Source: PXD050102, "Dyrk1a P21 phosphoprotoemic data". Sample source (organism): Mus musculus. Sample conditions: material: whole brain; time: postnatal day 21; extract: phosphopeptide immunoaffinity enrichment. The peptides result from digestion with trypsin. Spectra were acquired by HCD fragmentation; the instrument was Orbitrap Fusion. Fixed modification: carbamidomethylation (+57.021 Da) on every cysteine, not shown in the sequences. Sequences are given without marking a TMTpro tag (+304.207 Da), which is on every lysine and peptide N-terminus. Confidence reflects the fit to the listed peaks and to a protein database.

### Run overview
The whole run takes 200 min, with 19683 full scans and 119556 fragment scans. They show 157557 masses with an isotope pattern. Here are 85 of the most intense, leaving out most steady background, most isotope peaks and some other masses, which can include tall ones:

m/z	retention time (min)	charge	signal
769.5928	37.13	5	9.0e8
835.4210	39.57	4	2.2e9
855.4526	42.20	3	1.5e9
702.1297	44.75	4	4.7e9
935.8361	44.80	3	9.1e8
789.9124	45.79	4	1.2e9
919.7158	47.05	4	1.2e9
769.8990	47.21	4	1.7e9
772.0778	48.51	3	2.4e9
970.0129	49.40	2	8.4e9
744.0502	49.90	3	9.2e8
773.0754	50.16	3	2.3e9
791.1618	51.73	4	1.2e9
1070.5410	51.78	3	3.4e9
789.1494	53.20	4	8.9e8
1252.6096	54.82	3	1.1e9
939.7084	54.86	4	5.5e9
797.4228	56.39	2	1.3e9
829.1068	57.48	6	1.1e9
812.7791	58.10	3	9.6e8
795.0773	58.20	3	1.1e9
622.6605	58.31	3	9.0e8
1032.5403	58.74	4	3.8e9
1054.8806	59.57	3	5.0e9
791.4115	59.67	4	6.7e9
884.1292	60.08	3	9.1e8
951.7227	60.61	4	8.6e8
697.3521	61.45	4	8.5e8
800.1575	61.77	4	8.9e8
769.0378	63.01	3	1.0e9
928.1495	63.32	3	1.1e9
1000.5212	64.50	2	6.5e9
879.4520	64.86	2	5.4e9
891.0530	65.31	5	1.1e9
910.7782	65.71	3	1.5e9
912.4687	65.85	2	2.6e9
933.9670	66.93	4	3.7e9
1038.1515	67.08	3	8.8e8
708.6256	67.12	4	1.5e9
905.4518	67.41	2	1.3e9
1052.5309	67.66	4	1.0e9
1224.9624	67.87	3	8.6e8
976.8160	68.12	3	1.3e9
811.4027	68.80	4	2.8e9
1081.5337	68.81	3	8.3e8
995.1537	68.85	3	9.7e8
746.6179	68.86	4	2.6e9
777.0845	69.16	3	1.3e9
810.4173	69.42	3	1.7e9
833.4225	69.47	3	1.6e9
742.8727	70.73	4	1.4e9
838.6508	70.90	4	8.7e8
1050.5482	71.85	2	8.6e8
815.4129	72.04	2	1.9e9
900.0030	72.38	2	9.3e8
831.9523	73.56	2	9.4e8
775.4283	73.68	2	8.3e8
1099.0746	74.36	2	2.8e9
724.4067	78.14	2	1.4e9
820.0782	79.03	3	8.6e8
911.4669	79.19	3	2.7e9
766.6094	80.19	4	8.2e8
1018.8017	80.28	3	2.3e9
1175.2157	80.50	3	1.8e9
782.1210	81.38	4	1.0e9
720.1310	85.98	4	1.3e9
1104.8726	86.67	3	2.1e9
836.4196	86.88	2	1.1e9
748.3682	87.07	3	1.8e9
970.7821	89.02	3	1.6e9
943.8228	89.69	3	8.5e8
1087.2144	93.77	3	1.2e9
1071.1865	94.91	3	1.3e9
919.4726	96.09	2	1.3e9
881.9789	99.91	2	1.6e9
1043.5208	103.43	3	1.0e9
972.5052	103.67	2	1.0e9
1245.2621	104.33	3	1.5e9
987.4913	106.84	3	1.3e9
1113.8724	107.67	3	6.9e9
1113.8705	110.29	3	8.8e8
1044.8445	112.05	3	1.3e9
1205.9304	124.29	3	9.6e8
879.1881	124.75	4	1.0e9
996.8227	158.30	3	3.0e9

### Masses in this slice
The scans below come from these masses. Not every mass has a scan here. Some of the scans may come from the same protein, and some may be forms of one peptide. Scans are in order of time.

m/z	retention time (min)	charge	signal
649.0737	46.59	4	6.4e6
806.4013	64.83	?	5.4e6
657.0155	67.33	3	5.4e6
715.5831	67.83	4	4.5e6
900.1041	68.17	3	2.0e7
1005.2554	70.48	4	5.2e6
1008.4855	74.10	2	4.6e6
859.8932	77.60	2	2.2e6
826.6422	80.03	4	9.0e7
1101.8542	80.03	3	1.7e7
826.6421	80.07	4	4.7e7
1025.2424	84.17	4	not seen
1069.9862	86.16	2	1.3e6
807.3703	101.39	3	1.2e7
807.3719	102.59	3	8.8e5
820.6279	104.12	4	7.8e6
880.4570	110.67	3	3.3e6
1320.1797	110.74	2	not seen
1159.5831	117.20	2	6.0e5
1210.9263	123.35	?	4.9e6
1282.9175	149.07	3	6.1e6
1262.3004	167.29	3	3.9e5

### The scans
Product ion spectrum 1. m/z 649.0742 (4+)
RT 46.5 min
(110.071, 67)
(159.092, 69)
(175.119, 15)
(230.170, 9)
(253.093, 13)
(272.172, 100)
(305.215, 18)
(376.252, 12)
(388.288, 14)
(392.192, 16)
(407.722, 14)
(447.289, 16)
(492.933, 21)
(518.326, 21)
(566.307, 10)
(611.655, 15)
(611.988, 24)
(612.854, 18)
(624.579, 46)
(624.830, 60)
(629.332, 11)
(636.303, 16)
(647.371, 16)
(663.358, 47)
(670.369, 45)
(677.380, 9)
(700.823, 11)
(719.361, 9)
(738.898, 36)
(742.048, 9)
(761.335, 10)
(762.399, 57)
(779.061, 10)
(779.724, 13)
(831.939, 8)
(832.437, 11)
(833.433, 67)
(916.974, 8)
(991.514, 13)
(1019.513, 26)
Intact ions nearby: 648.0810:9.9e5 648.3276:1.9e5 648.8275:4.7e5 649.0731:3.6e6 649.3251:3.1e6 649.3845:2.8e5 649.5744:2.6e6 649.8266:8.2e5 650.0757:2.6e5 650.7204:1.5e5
Interpreted peaks:
175.12: y1+
272.17: y2+
761.34: y6+
719.36: y9++
376.25: b1+
447.29: b2+
518.33: b3+
647.37: b4+
762.40: b5+
833.43: b6+
1019.51: b7+
636.30: b9++
700.82: b10++
916.97: b11++
611.66: b11+++
566.31: y5-H3PO4+
663.36: y6-H3PO4+
612.85: y8-H3PO4++
670.37: y9-H3PO4++
738.90: y10-H3PO4++
831.94: y11-H3PO4++
991.51: a7+
624.58: precursor-H3PO4++++
253.09: internal-HD
677.38: internal-DEK
110.07: immonium H
159.09: immonium W
305.22: cleaved tag
611.99: b11+++ isotope
624.83: precursor-H3PO4++++ isotope
832.44: y11-H3PO4++ isotope
Top candidate: AAAEDAWHDEKPPQS[Phospho]PR
Conf.: very strong
Source protein: Testis-specific Y-encoded-like protein 5 (Tspyl5, Q69ZB3)

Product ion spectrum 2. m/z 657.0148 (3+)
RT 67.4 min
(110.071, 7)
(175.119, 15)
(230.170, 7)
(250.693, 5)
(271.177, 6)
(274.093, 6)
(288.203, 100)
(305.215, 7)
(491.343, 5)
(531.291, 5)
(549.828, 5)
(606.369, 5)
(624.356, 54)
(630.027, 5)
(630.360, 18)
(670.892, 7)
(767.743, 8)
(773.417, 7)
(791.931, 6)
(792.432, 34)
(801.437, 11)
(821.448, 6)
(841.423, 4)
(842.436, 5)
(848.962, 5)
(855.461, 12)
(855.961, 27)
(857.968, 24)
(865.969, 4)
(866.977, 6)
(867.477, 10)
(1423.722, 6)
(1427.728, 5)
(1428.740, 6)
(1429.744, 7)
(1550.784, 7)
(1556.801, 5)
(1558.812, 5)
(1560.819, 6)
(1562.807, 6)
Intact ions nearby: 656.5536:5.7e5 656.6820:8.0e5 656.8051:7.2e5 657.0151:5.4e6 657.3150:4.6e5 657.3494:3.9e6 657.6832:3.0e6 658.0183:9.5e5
Interpreted peaks:
175.12: y1+
288.20: y2+
531.29: y4+
773.42: y6+
841.42: b8++
271.18: y2-NH3+
842.44: y7-H3PO4+
549.83: b4-H3PO4++
606.37: b5-H3PO4++
670.89: b6-H3PO4++
792.43: b8-H3PO4++
624.36: precursor-H3PO4+++
305.22: cleaved tag
Top candidate: EKYS[Phospho]LEQDIR
Conf.: very strong
Source protein: Epidermal growth factor receptor substrate 15-like 1 (Eps15l1, Q60902)

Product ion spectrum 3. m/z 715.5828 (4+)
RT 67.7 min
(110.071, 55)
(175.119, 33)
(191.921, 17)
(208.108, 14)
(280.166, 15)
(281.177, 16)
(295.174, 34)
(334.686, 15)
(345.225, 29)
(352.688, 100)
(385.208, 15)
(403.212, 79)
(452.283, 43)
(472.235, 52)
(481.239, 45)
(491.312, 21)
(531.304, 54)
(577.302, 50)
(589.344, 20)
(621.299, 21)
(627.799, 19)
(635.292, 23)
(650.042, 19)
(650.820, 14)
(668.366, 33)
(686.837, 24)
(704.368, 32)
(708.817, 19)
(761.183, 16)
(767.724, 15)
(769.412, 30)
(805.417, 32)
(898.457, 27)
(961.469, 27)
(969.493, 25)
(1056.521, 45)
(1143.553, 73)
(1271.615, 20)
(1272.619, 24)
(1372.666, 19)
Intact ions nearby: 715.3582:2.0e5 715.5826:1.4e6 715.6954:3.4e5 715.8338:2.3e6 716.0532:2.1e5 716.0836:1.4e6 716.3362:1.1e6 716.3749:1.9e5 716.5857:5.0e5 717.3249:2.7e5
Interpreted peaks:
175.12: y1+
345.23: y3+
531.30: y4+
668.37: y5+
334.69: y5++
769.41: y6+
385.21: y6++
898.46: y7+
969.49: y8+
1056.52: y9+
1143.55: y10+
1271.62: y11+
1372.67: y12+
686.84: y12++
452.28: b1+
589.34: b2+
295.17: b2++
704.37: b3+
352.69: b3++
805.42: b4+
403.21: b4++
635.29: b8++
708.82: b9++
627.80: y11-NH3++
961.47: b6-H3PO4+
481.24: b6-H3PO4++
110.07: immonium H
1272.62: y11+ isotope
Top candidate: FHDTSS[Phospho]PLM[Oxidation]ATQSSAETHWAVR
Conf.: moderate
Close rivals: FHDTS[Phospho]SPLM[Oxidation]ATQSSAETHWAVR - very weak
Source protein: Epidermal growth factor receptor substrate 15-like 1 (Eps15l1, Q60902)

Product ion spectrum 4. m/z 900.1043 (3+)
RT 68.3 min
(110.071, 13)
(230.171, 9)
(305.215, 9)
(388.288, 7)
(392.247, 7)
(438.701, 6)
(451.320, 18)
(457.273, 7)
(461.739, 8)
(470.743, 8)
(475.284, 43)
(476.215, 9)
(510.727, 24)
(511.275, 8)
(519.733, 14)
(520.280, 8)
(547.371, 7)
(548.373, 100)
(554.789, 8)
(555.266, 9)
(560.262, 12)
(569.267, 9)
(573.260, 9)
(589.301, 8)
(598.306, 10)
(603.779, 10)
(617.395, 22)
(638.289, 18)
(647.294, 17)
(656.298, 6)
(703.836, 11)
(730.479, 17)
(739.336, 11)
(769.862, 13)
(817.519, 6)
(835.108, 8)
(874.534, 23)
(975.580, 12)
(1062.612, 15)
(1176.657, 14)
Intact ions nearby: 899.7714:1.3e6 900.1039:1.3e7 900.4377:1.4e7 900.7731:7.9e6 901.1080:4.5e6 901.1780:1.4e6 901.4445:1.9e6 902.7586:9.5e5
Interpreted peaks:
451.32: y1+
548.37: y2+
392.25: b1+
573.26: b2+
476.22: b6++
519.73: b7++
569.27: b8++
656.30: b10++
769.86: b12++
617.40: y3-H3PO4+
730.48: y4-H3PO4+
874.53: y6-H3PO4+
975.58: y7-H3PO4+
1062.61: y8-H3PO4+
1176.66: y9-H3PO4+
475.28: b2-H3PO4+
739.34: b4-H2O+
438.70: b5-H2O++
470.74: b7-H3PO4++
510.73: b7-H2O++
520.28: b8-H3PO4++
560.26: b8-H2O++
603.78: b9-H2O++
647.29: b10-H2O++
703.84: b11-H2O++
110.07: immonium H
305.22: cleaved tag
Top candidate: ST[Phospho]PSHGSVSSLNSTGSLS[Phospho]PK
Conf.: strong
Source protein: Epidermal growth factor receptor substrate 15-like 1 (Eps15l1, Q60902)

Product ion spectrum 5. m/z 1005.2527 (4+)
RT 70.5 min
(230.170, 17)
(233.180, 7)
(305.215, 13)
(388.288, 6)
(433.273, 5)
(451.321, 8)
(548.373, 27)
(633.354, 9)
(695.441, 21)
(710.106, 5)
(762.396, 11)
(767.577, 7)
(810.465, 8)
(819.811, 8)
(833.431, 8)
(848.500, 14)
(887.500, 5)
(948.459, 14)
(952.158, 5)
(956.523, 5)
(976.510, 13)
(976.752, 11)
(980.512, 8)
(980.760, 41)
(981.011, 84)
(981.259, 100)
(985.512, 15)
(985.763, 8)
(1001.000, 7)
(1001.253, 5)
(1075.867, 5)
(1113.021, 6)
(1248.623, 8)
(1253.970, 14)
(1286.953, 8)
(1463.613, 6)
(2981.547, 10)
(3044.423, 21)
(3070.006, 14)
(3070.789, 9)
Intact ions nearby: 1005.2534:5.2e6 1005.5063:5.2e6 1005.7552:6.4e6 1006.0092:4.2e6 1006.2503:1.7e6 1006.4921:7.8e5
Interpreted peaks:
451.32: y1+
548.37: y2+
695.44: y3+
810.47: y4+
848.50: y9++
710.11: y10+++
819.81: y13+++
952.16: y16+++
433.27: b2+
633.35: b4+
762.40: b5+
833.43: b6+
948.46: b7+
1463.61: b12-H3PO4+
1113.02: b16-H3PO4++
980.76: precursor-H3PO4++++
1001.00: precursor-NH3++++
305.22: cleaved tag
981.01: precursor-H3PO4++++ isotope
981.26: precursor-H3PO4++++ 2nd isotope
1001.25: precursor-NH3++++ isotope
Top candidate: GAAEEADSEDS[Phospho]DAEEKPVKQEDFPK
Conf.: weak
Close rivals: GAAEEADS[Phospho]EDSDAEEKPVKQEDFPK - weak
Source protein: Tuftelin-interacting protein 11 (Tfip11, Q9ERA6)

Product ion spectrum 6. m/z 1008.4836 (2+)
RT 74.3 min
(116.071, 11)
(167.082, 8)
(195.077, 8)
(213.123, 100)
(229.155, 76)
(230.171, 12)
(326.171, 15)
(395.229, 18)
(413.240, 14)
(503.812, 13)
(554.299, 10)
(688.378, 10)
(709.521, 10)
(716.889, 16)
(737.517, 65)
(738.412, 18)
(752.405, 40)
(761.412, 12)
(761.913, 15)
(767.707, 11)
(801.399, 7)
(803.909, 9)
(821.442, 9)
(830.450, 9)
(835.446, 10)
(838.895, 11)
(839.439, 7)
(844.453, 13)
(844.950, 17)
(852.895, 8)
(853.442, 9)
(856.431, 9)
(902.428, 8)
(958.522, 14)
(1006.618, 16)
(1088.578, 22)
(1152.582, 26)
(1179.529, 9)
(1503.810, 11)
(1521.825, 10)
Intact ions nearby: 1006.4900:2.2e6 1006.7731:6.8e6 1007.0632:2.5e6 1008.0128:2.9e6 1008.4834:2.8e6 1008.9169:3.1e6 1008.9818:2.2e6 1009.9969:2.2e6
Interpreted peaks:
116.07: y1+
213.12: y2+
852.90: b11++
902.43: b12++
835.45: y8-H3PO4+
1152.58: b7-H3PO4+
803.91: b11-H3PO4++
853.44: b12-H3PO4++
554.30: internal-PPPYV
Top candidate: NM[Oxidation]TPYRS[Phospho]PPPYVPP
Conf.: strong
Source protein: Dystroglycan 1 (Dag1, Q62165)

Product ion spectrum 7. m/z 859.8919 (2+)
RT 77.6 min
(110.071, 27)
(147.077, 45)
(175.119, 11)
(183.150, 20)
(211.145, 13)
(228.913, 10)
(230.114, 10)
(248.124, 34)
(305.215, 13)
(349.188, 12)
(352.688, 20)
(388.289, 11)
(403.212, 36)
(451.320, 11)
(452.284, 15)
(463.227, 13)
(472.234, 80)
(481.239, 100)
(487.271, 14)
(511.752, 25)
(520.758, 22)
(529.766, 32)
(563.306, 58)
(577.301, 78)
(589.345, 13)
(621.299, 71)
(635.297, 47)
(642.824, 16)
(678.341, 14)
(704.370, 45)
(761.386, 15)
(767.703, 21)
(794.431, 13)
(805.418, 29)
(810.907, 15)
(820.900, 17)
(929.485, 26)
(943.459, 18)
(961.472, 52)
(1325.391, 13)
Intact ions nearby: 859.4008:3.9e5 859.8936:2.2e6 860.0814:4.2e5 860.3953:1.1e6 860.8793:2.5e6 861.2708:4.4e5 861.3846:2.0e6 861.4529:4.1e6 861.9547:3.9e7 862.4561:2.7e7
Interpreted peaks:
147.08: y1+
248.12: y2+
452.28: b1+
589.35: b2+
704.37: b3+
805.42: b4+
635.30: b8++
230.11: y2-H2O+
961.47: b6-H3PO4+
481.24: b6-H3PO4++
529.77: b7-H3PO4++
810.91: precursor-H3PO4++
183.15: internal-PL-CO
211.15: internal-PL
110.07: immonium H
305.22: cleaved tag
Top candidate: FHDTSS[Phospho]PLMATQ
Conf.: strong
Close rivals: FHDTS[Phospho]SPLMATQ - very weak
Source protein: Epidermal growth factor receptor substrate 15-like 1 (Eps15l1, Q60902)

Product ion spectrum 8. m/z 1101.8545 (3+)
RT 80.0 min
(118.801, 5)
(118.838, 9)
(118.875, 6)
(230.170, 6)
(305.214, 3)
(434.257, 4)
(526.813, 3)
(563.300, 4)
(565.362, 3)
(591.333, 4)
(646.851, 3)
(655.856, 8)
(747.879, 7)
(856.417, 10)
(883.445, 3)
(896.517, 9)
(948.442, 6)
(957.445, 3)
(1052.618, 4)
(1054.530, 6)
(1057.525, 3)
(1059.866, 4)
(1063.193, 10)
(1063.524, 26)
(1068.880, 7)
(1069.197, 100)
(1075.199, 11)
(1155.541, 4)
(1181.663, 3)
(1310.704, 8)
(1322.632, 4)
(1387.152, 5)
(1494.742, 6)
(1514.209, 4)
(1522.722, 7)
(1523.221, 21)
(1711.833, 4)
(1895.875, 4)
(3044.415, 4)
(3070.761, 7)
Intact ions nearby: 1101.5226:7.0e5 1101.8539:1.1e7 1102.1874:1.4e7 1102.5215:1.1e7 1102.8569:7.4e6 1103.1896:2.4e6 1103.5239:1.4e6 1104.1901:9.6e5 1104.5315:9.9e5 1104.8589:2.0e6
Interpreted peaks:
565.36: y3+
896.52: y6+
1052.62: y7+
526.81: y7++
1181.66: y8+
591.33: y8++
1310.70: y9+
655.86: y9++
434.26: b1+
563.30: b2+
1054.53: b7+
1711.83: b12+
856.42: b12++
646.85: y9-H2O++
1494.74: y11-H3PO4+
747.88: y11-H3PO4++
883.45: y13-H3PO4++
1895.88: b14-H3PO4+
948.44: b14-H3PO4++
1155.54: b17-H3PO4++
1069.20: precursor-H3PO4+++
305.21: cleaved tag
Top candidate: EEATYGVWAERDS[Phospho]DEERPSFGGK
Conf.: strong
Source protein: Tuftelin-interacting protein 11 (Tfip11, Q9ERA6)

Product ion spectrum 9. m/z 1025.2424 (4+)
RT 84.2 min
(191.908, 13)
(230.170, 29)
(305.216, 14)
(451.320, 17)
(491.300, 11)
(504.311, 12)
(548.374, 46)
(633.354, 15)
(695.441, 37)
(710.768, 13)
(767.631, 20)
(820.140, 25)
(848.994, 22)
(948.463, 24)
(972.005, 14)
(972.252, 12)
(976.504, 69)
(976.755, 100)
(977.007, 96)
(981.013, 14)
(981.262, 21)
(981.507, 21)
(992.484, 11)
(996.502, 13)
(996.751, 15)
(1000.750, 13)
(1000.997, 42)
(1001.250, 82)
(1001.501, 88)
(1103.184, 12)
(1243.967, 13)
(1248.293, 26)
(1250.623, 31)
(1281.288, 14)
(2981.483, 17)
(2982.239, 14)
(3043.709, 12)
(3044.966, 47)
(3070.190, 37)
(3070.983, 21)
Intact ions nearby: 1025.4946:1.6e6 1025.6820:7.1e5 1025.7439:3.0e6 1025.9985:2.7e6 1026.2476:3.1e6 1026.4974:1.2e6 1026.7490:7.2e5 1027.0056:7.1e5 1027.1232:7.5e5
Interpreted peaks:
451.32: y1+
548.37: y2+
695.44: y3+
504.31: b3+
633.35: b4+
948.46: b7+
1000.75: precursor-H3PO4++++
305.22: cleaved tag
1001.00: precursor-H3PO4++++ isotope
1001.25: precursor-H3PO4++++ 2nd isotope
1001.50: precursor-H3PO4++++ 3rd isotope
Top candidate: GAAEEADS[Phospho]EDS[Phospho]DAEEKPVKQEDFPK
Conf.: strong
Source protein: Tuftelin-interacting protein 11 (Tfip11, Q9ERA6)

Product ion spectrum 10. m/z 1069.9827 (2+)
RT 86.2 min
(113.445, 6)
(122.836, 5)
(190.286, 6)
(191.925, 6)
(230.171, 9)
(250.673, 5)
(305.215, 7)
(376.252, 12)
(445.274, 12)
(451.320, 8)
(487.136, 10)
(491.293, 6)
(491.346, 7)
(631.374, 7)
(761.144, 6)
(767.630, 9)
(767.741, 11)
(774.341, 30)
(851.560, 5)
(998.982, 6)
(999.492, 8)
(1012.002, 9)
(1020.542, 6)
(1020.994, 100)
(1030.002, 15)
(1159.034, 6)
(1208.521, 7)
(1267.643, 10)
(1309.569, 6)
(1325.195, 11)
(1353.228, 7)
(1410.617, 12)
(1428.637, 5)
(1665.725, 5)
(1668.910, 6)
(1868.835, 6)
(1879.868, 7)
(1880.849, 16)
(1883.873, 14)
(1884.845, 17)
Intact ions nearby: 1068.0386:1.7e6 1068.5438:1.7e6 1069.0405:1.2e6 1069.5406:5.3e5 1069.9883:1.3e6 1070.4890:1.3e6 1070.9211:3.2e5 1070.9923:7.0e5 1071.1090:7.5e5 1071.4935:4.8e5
Interpreted peaks:
774.34: y6+
1208.52: y10+
1309.57: y11+
1410.62: y12+
376.25: b1+
1665.73: y15-H3PO4+
445.27: b2-H3PO4+
631.37: b4-H3PO4+
1267.64: b10-H3PO4+
1020.99: precursor-H3PO4++
305.22: cleaved tag
Top candidate: AS[Phospho]SVTTFTGEPNMCPR
Conf.: moderate
Close rivals: ASS[Phospho]VTTFTGEPNMCPR - very weak
Source protein: Cysteine-rich protein 2 (Crip2, Q9DCT8)

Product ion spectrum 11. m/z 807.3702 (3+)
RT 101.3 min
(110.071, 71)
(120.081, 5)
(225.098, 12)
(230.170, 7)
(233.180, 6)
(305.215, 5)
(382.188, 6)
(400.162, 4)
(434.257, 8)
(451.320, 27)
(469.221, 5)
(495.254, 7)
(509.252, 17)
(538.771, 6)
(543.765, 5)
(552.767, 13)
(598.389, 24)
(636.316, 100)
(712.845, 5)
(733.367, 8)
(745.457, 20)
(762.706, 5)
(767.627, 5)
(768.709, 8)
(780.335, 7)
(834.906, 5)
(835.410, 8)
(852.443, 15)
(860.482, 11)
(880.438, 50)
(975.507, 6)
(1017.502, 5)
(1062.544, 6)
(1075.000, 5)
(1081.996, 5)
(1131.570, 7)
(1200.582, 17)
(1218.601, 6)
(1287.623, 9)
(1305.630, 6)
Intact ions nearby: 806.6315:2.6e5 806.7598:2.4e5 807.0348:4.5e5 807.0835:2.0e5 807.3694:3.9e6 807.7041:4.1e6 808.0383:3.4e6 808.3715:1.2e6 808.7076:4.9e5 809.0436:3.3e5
Interpreted peaks:
451.32: y1+
598.39: y2+
745.46: y3+
860.48: y4+
975.51: y5+
1062.54: y6+
434.26: b1+
636.32: b3+
733.37: b4+
880.44: b5+
1017.50: b6+
509.25: b6++
552.77: b7++
1131.57: y7-H3PO4+
1218.60: y8-H3PO4+
1305.63: y9-H3PO4+
543.77: b7-H2O++
852.44: a5+
225.10: internal-HS
382.19: internal-PFH
469.22: internal-PFHS
110.07: immonium H
120.08: immonium F
305.22: cleaved tag
Top candidate: ESDPFHSSS[Phospho]SDDFFK
Conf.: weak
Close rivals: ESDPFHSS[Phospho]SSDDFFK - very weak; ESDPFHSSSS[Phospho]DDFFK - very weak
Source protein: Epidermal growth factor receptor substrate 15-like 1 (Eps15l1, Q60902)

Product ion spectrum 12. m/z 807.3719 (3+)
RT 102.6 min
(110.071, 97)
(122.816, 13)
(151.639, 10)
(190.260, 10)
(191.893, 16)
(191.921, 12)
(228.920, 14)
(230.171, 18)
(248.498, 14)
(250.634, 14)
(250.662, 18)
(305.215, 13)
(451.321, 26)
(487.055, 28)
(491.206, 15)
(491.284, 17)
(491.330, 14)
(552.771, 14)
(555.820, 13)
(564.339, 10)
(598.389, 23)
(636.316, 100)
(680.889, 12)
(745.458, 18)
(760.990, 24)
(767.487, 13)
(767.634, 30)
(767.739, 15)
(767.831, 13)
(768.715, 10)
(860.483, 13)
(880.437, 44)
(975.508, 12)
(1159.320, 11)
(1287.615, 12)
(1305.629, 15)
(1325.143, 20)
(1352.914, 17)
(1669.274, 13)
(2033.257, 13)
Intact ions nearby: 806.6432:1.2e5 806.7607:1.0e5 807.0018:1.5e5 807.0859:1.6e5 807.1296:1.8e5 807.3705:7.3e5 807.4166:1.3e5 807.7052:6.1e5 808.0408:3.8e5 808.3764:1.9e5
Interpreted peaks:
451.32: y1+
598.39: y2+
745.46: y3+
860.48: y4+
975.51: y5+
636.32: b3+
880.44: b5+
552.77: b7++
1305.63: y9-H3PO4+
110.07: immonium H
305.22: cleaved tag
Top candidate: ESDPFHSSSS[Phospho]DDFFK
Conf.: very weak
Close rivals: ESDPFHSS[Phospho]SSDDFFK - very weak; ESDPFHSSS[Phospho]SDDFFK - very weak; ESDPFHS[Phospho]SSSDDFFK - very weak
Source protein: Epidermal growth factor receptor substrate 15-like 1 (Eps15l1, Q60902)

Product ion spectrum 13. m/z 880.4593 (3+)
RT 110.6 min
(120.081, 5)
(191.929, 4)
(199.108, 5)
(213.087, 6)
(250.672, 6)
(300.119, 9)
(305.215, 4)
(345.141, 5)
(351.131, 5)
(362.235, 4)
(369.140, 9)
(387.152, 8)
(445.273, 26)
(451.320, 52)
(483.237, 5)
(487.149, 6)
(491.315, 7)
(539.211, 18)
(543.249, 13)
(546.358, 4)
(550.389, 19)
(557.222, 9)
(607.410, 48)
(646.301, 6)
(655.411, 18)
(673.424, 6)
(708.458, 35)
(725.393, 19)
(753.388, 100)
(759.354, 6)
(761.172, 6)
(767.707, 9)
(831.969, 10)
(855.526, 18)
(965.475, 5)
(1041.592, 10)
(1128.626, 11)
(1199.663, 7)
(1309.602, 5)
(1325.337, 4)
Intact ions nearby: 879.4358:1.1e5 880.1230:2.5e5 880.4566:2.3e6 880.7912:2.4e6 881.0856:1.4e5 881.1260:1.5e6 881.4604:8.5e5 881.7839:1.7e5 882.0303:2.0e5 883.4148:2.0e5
Interpreted peaks:
451.32: y1+
550.39: y2+
607.41: y3+
708.46: y4+
855.53: y5+
1041.59: y7+
1128.63: y8+
1199.66: y9+
362.24: b1+
543.25: b2+
753.39: b4+
965.48: b6+
445.27: b2-H3PO4+
655.41: b4-H3PO4+
1309.60: b10-H2O+
725.39: a4+
213.09: internal-PD
300.12: internal-PDS
345.14: internal-ASGE
387.15: internal-PDSS
120.08: immonium F
305.22: cleaved tag
Top candidate: GT[Phospho]PIPDSSSTLASGEFTGVK
Conf.: very strong
Source protein: Epidermal growth factor receptor substrate 15-like 1 (Eps15l1, Q60902)

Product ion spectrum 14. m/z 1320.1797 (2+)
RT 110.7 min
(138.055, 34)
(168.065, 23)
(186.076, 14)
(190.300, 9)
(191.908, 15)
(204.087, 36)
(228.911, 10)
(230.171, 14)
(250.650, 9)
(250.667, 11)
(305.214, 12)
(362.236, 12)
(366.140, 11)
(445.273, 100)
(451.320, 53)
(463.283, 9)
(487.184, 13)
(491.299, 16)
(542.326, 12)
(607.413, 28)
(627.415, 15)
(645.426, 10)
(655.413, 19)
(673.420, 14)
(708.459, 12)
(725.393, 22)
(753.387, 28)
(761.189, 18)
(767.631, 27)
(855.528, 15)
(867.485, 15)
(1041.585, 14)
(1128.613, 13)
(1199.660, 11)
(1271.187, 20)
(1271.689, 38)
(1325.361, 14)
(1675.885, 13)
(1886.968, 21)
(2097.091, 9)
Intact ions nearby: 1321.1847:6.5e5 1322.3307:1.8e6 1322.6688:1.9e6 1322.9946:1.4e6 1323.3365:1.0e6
The same neutral mass as scan 13, in a different charge state and at about the same time. Recurring here: that scan's b4+, y1+, y3+, y4+, y5+, y7+, y8+ and y9+.
Interpreted peaks:
451.32: y1+
607.41: y3+
708.46: y4+
855.53: y5+
1041.59: y7+
1128.61: y8+
1199.66: y9+
1886.97: y16+
2097.09: y18+
362.24: b1+
753.39: b4+
445.27: b2-H3PO4+
542.33: b3-H3PO4+
655.41: b4-H3PO4+
867.49: b6-H3PO4+
725.39: a4+
1271.19: precursor-H3PO4++
305.21: cleaved tag
1271.69: precursor-H3PO4++ isotope
Top candidate: GT[Phospho]PIPDSSSTLASGEFTGVK
Conf.: very strong
Source protein: Epidermal growth factor receptor substrate 15-like 1 (Eps15l1, Q60902)

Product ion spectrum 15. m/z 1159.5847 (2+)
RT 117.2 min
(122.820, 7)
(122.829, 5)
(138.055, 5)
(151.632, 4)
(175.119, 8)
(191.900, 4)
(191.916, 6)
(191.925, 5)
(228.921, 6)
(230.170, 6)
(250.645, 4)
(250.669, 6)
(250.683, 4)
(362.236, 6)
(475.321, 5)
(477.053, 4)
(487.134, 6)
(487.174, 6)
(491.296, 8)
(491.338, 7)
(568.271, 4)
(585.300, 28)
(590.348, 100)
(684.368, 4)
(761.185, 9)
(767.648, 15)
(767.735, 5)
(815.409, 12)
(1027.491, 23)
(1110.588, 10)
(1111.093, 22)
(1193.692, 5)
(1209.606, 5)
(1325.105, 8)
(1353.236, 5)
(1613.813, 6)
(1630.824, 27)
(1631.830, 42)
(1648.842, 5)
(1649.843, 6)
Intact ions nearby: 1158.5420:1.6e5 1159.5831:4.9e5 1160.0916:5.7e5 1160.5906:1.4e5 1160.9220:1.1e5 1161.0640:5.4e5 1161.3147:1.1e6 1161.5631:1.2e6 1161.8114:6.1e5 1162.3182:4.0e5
Interpreted peaks:
175.12: y1+
585.30: y5+
684.37: y6+
815.41: y7+
1027.49: y9+
362.24: b1+
475.32: b2+
590.35: b3+
568.27: y5-NH3+
1630.82: y15-H3PO4+
1193.69: b9-H3PO4+
1110.59: precursor-H3PO4++
1111.09: precursor-H3PO4++ isotope
1631.83: y15-H3PO4+ isotope
Top candidate: GIDPPQVLS[Phospho]PDMVPPSER
Conf.: very strong
Source protein: Epidermal growth factor receptor substrate 15-like 1 (Eps15l1, Q60902)

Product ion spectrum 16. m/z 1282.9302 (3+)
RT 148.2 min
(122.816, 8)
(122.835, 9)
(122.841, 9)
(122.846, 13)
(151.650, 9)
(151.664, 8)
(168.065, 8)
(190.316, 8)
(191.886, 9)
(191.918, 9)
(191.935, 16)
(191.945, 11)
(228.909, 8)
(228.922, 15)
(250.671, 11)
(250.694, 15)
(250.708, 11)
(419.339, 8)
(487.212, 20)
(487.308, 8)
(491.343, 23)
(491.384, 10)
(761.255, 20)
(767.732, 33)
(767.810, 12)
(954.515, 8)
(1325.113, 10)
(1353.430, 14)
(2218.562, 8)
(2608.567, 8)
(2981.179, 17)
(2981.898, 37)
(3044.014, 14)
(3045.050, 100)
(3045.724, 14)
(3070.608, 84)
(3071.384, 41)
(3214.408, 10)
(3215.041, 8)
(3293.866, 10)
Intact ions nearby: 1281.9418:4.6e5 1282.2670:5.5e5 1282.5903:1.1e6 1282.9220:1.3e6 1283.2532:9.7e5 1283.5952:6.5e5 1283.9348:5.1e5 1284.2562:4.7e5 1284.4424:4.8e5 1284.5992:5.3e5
Interpreted peaks: no assignments
Top candidate: no confident match

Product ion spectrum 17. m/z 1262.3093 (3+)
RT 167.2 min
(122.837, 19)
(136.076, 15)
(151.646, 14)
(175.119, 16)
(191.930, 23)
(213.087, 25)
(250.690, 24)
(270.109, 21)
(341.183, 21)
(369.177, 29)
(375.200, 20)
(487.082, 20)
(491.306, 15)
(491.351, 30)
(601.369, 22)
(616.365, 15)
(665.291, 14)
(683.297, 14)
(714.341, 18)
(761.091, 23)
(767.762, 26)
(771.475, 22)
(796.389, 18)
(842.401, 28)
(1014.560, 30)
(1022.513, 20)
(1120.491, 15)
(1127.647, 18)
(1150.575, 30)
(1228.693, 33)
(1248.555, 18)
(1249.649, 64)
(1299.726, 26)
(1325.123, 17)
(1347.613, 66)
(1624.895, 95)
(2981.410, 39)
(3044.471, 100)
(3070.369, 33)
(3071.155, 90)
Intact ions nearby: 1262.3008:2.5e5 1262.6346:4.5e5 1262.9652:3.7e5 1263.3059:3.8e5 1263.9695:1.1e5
Interpreted peaks:
175.12: y1+
375.20: y3+
601.37: y5+
771.48: y7+
1014.56: y9+
1127.65: y10+
1228.69: y11+
1299.73: y12+
1624.90: y15+
714.34: b3+
842.40: b4+
1120.49: b6+
1248.56: b7+
1347.61: b8+
616.37: b3-H3PO4+
1022.51: b6-H3PO4+
1150.58: b7-H3PO4+
1249.65: b8-H3PO4+
213.09: internal-PD
270.11: internal-PDG
369.18: internal-VPDG
136.08: immonium Y
Top candidate: S[Phospho]LEQYDQVPDGVSGTSLPDLATLNEGILLAER
Conf.: strong
Source protein: Epidermal growth factor receptor substrate 15-like 1 (Eps15l1, Q60902)

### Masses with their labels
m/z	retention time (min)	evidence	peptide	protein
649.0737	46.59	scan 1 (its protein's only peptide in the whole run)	AAAEDAWHDEKPPQS[Phospho]PR	Tspyl5 (rests on one peptide)
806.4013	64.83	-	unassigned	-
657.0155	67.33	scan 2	EKYS[Phospho]LEQDIR	Eps15l1
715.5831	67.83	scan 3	FHDTSS[Phospho]PLM[Oxidation]ATQSSAETHWAVR (site uncertain)	Eps15l1
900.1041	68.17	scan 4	ST[Phospho]PSHGSVSSLNSTGSLS[Phospho]PK	Eps15l1
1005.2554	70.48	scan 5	GAAEEADSEDS[Phospho]DAEEKPVKQEDFPK (site uncertain)	Tfip11
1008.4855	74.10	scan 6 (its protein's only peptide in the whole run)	NM[Oxidation]TPYRS[Phospho]PPPYVPP	Dag1 (rests on one peptide)
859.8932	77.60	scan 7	FHDTSS[Phospho]PLMATQ (site uncertain)	Eps15l1
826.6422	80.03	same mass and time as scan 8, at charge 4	EEATYGVWAERDS[Phospho]DEERPSFGGK	Tfip11
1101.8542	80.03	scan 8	EEATYGVWAERDS[Phospho]DEERPSFGGK	Tfip11
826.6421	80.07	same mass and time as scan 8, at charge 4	EEATYGVWAERDS[Phospho]DEERPSFGGK	Tfip11
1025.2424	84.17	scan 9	GAAEEADS[Phospho]EDS[Phospho]DAEEKPVKQEDFPK	Tfip11
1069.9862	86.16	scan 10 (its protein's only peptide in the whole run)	AS[Phospho]SVTTFTGEPNMCPR (site uncertain)	Crip2 (rests on one peptide)
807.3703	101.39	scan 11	ESDPFHSSS[Phospho]SDDFFK (site uncertain)	Eps15l1
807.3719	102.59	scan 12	ESDPFHSSSS[Phospho]DDFFK (site uncertain)	Eps15l1
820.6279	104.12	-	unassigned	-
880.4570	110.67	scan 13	GT[Phospho]PIPDSSSTLASGEFTGVK	Eps15l1
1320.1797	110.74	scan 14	GT[Phospho]PIPDSSSTLASGEFTGVK	Eps15l1
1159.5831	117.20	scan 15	GIDPPQVLS[Phospho]PDMVPPSER	Eps15l1
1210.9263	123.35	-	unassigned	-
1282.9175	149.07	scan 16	unassigned	-
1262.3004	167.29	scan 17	S[Phospho]LEQYDQVPDGVSGTSLPDLATLNEGILLAER	Eps15l1

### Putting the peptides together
- Scans 2, 3, 4, 7, 11, 12, 13, 14, 15 and 17: 8 peptides of Epidermal growth factor receptor substrate 15-like 1 (Eps15l1, Q60902). These scans cover residues 103-124, 238-257, 345-382, 397-406, 558-589 and 663-677 of its 907 residues.
- Scans 5, 8 and 9: 2 peptides of Tuftelin-interacting protein 11 (Tfip11, Q9ERA6). These scans cover residues 48-70 and 89-113 of its 838 residues.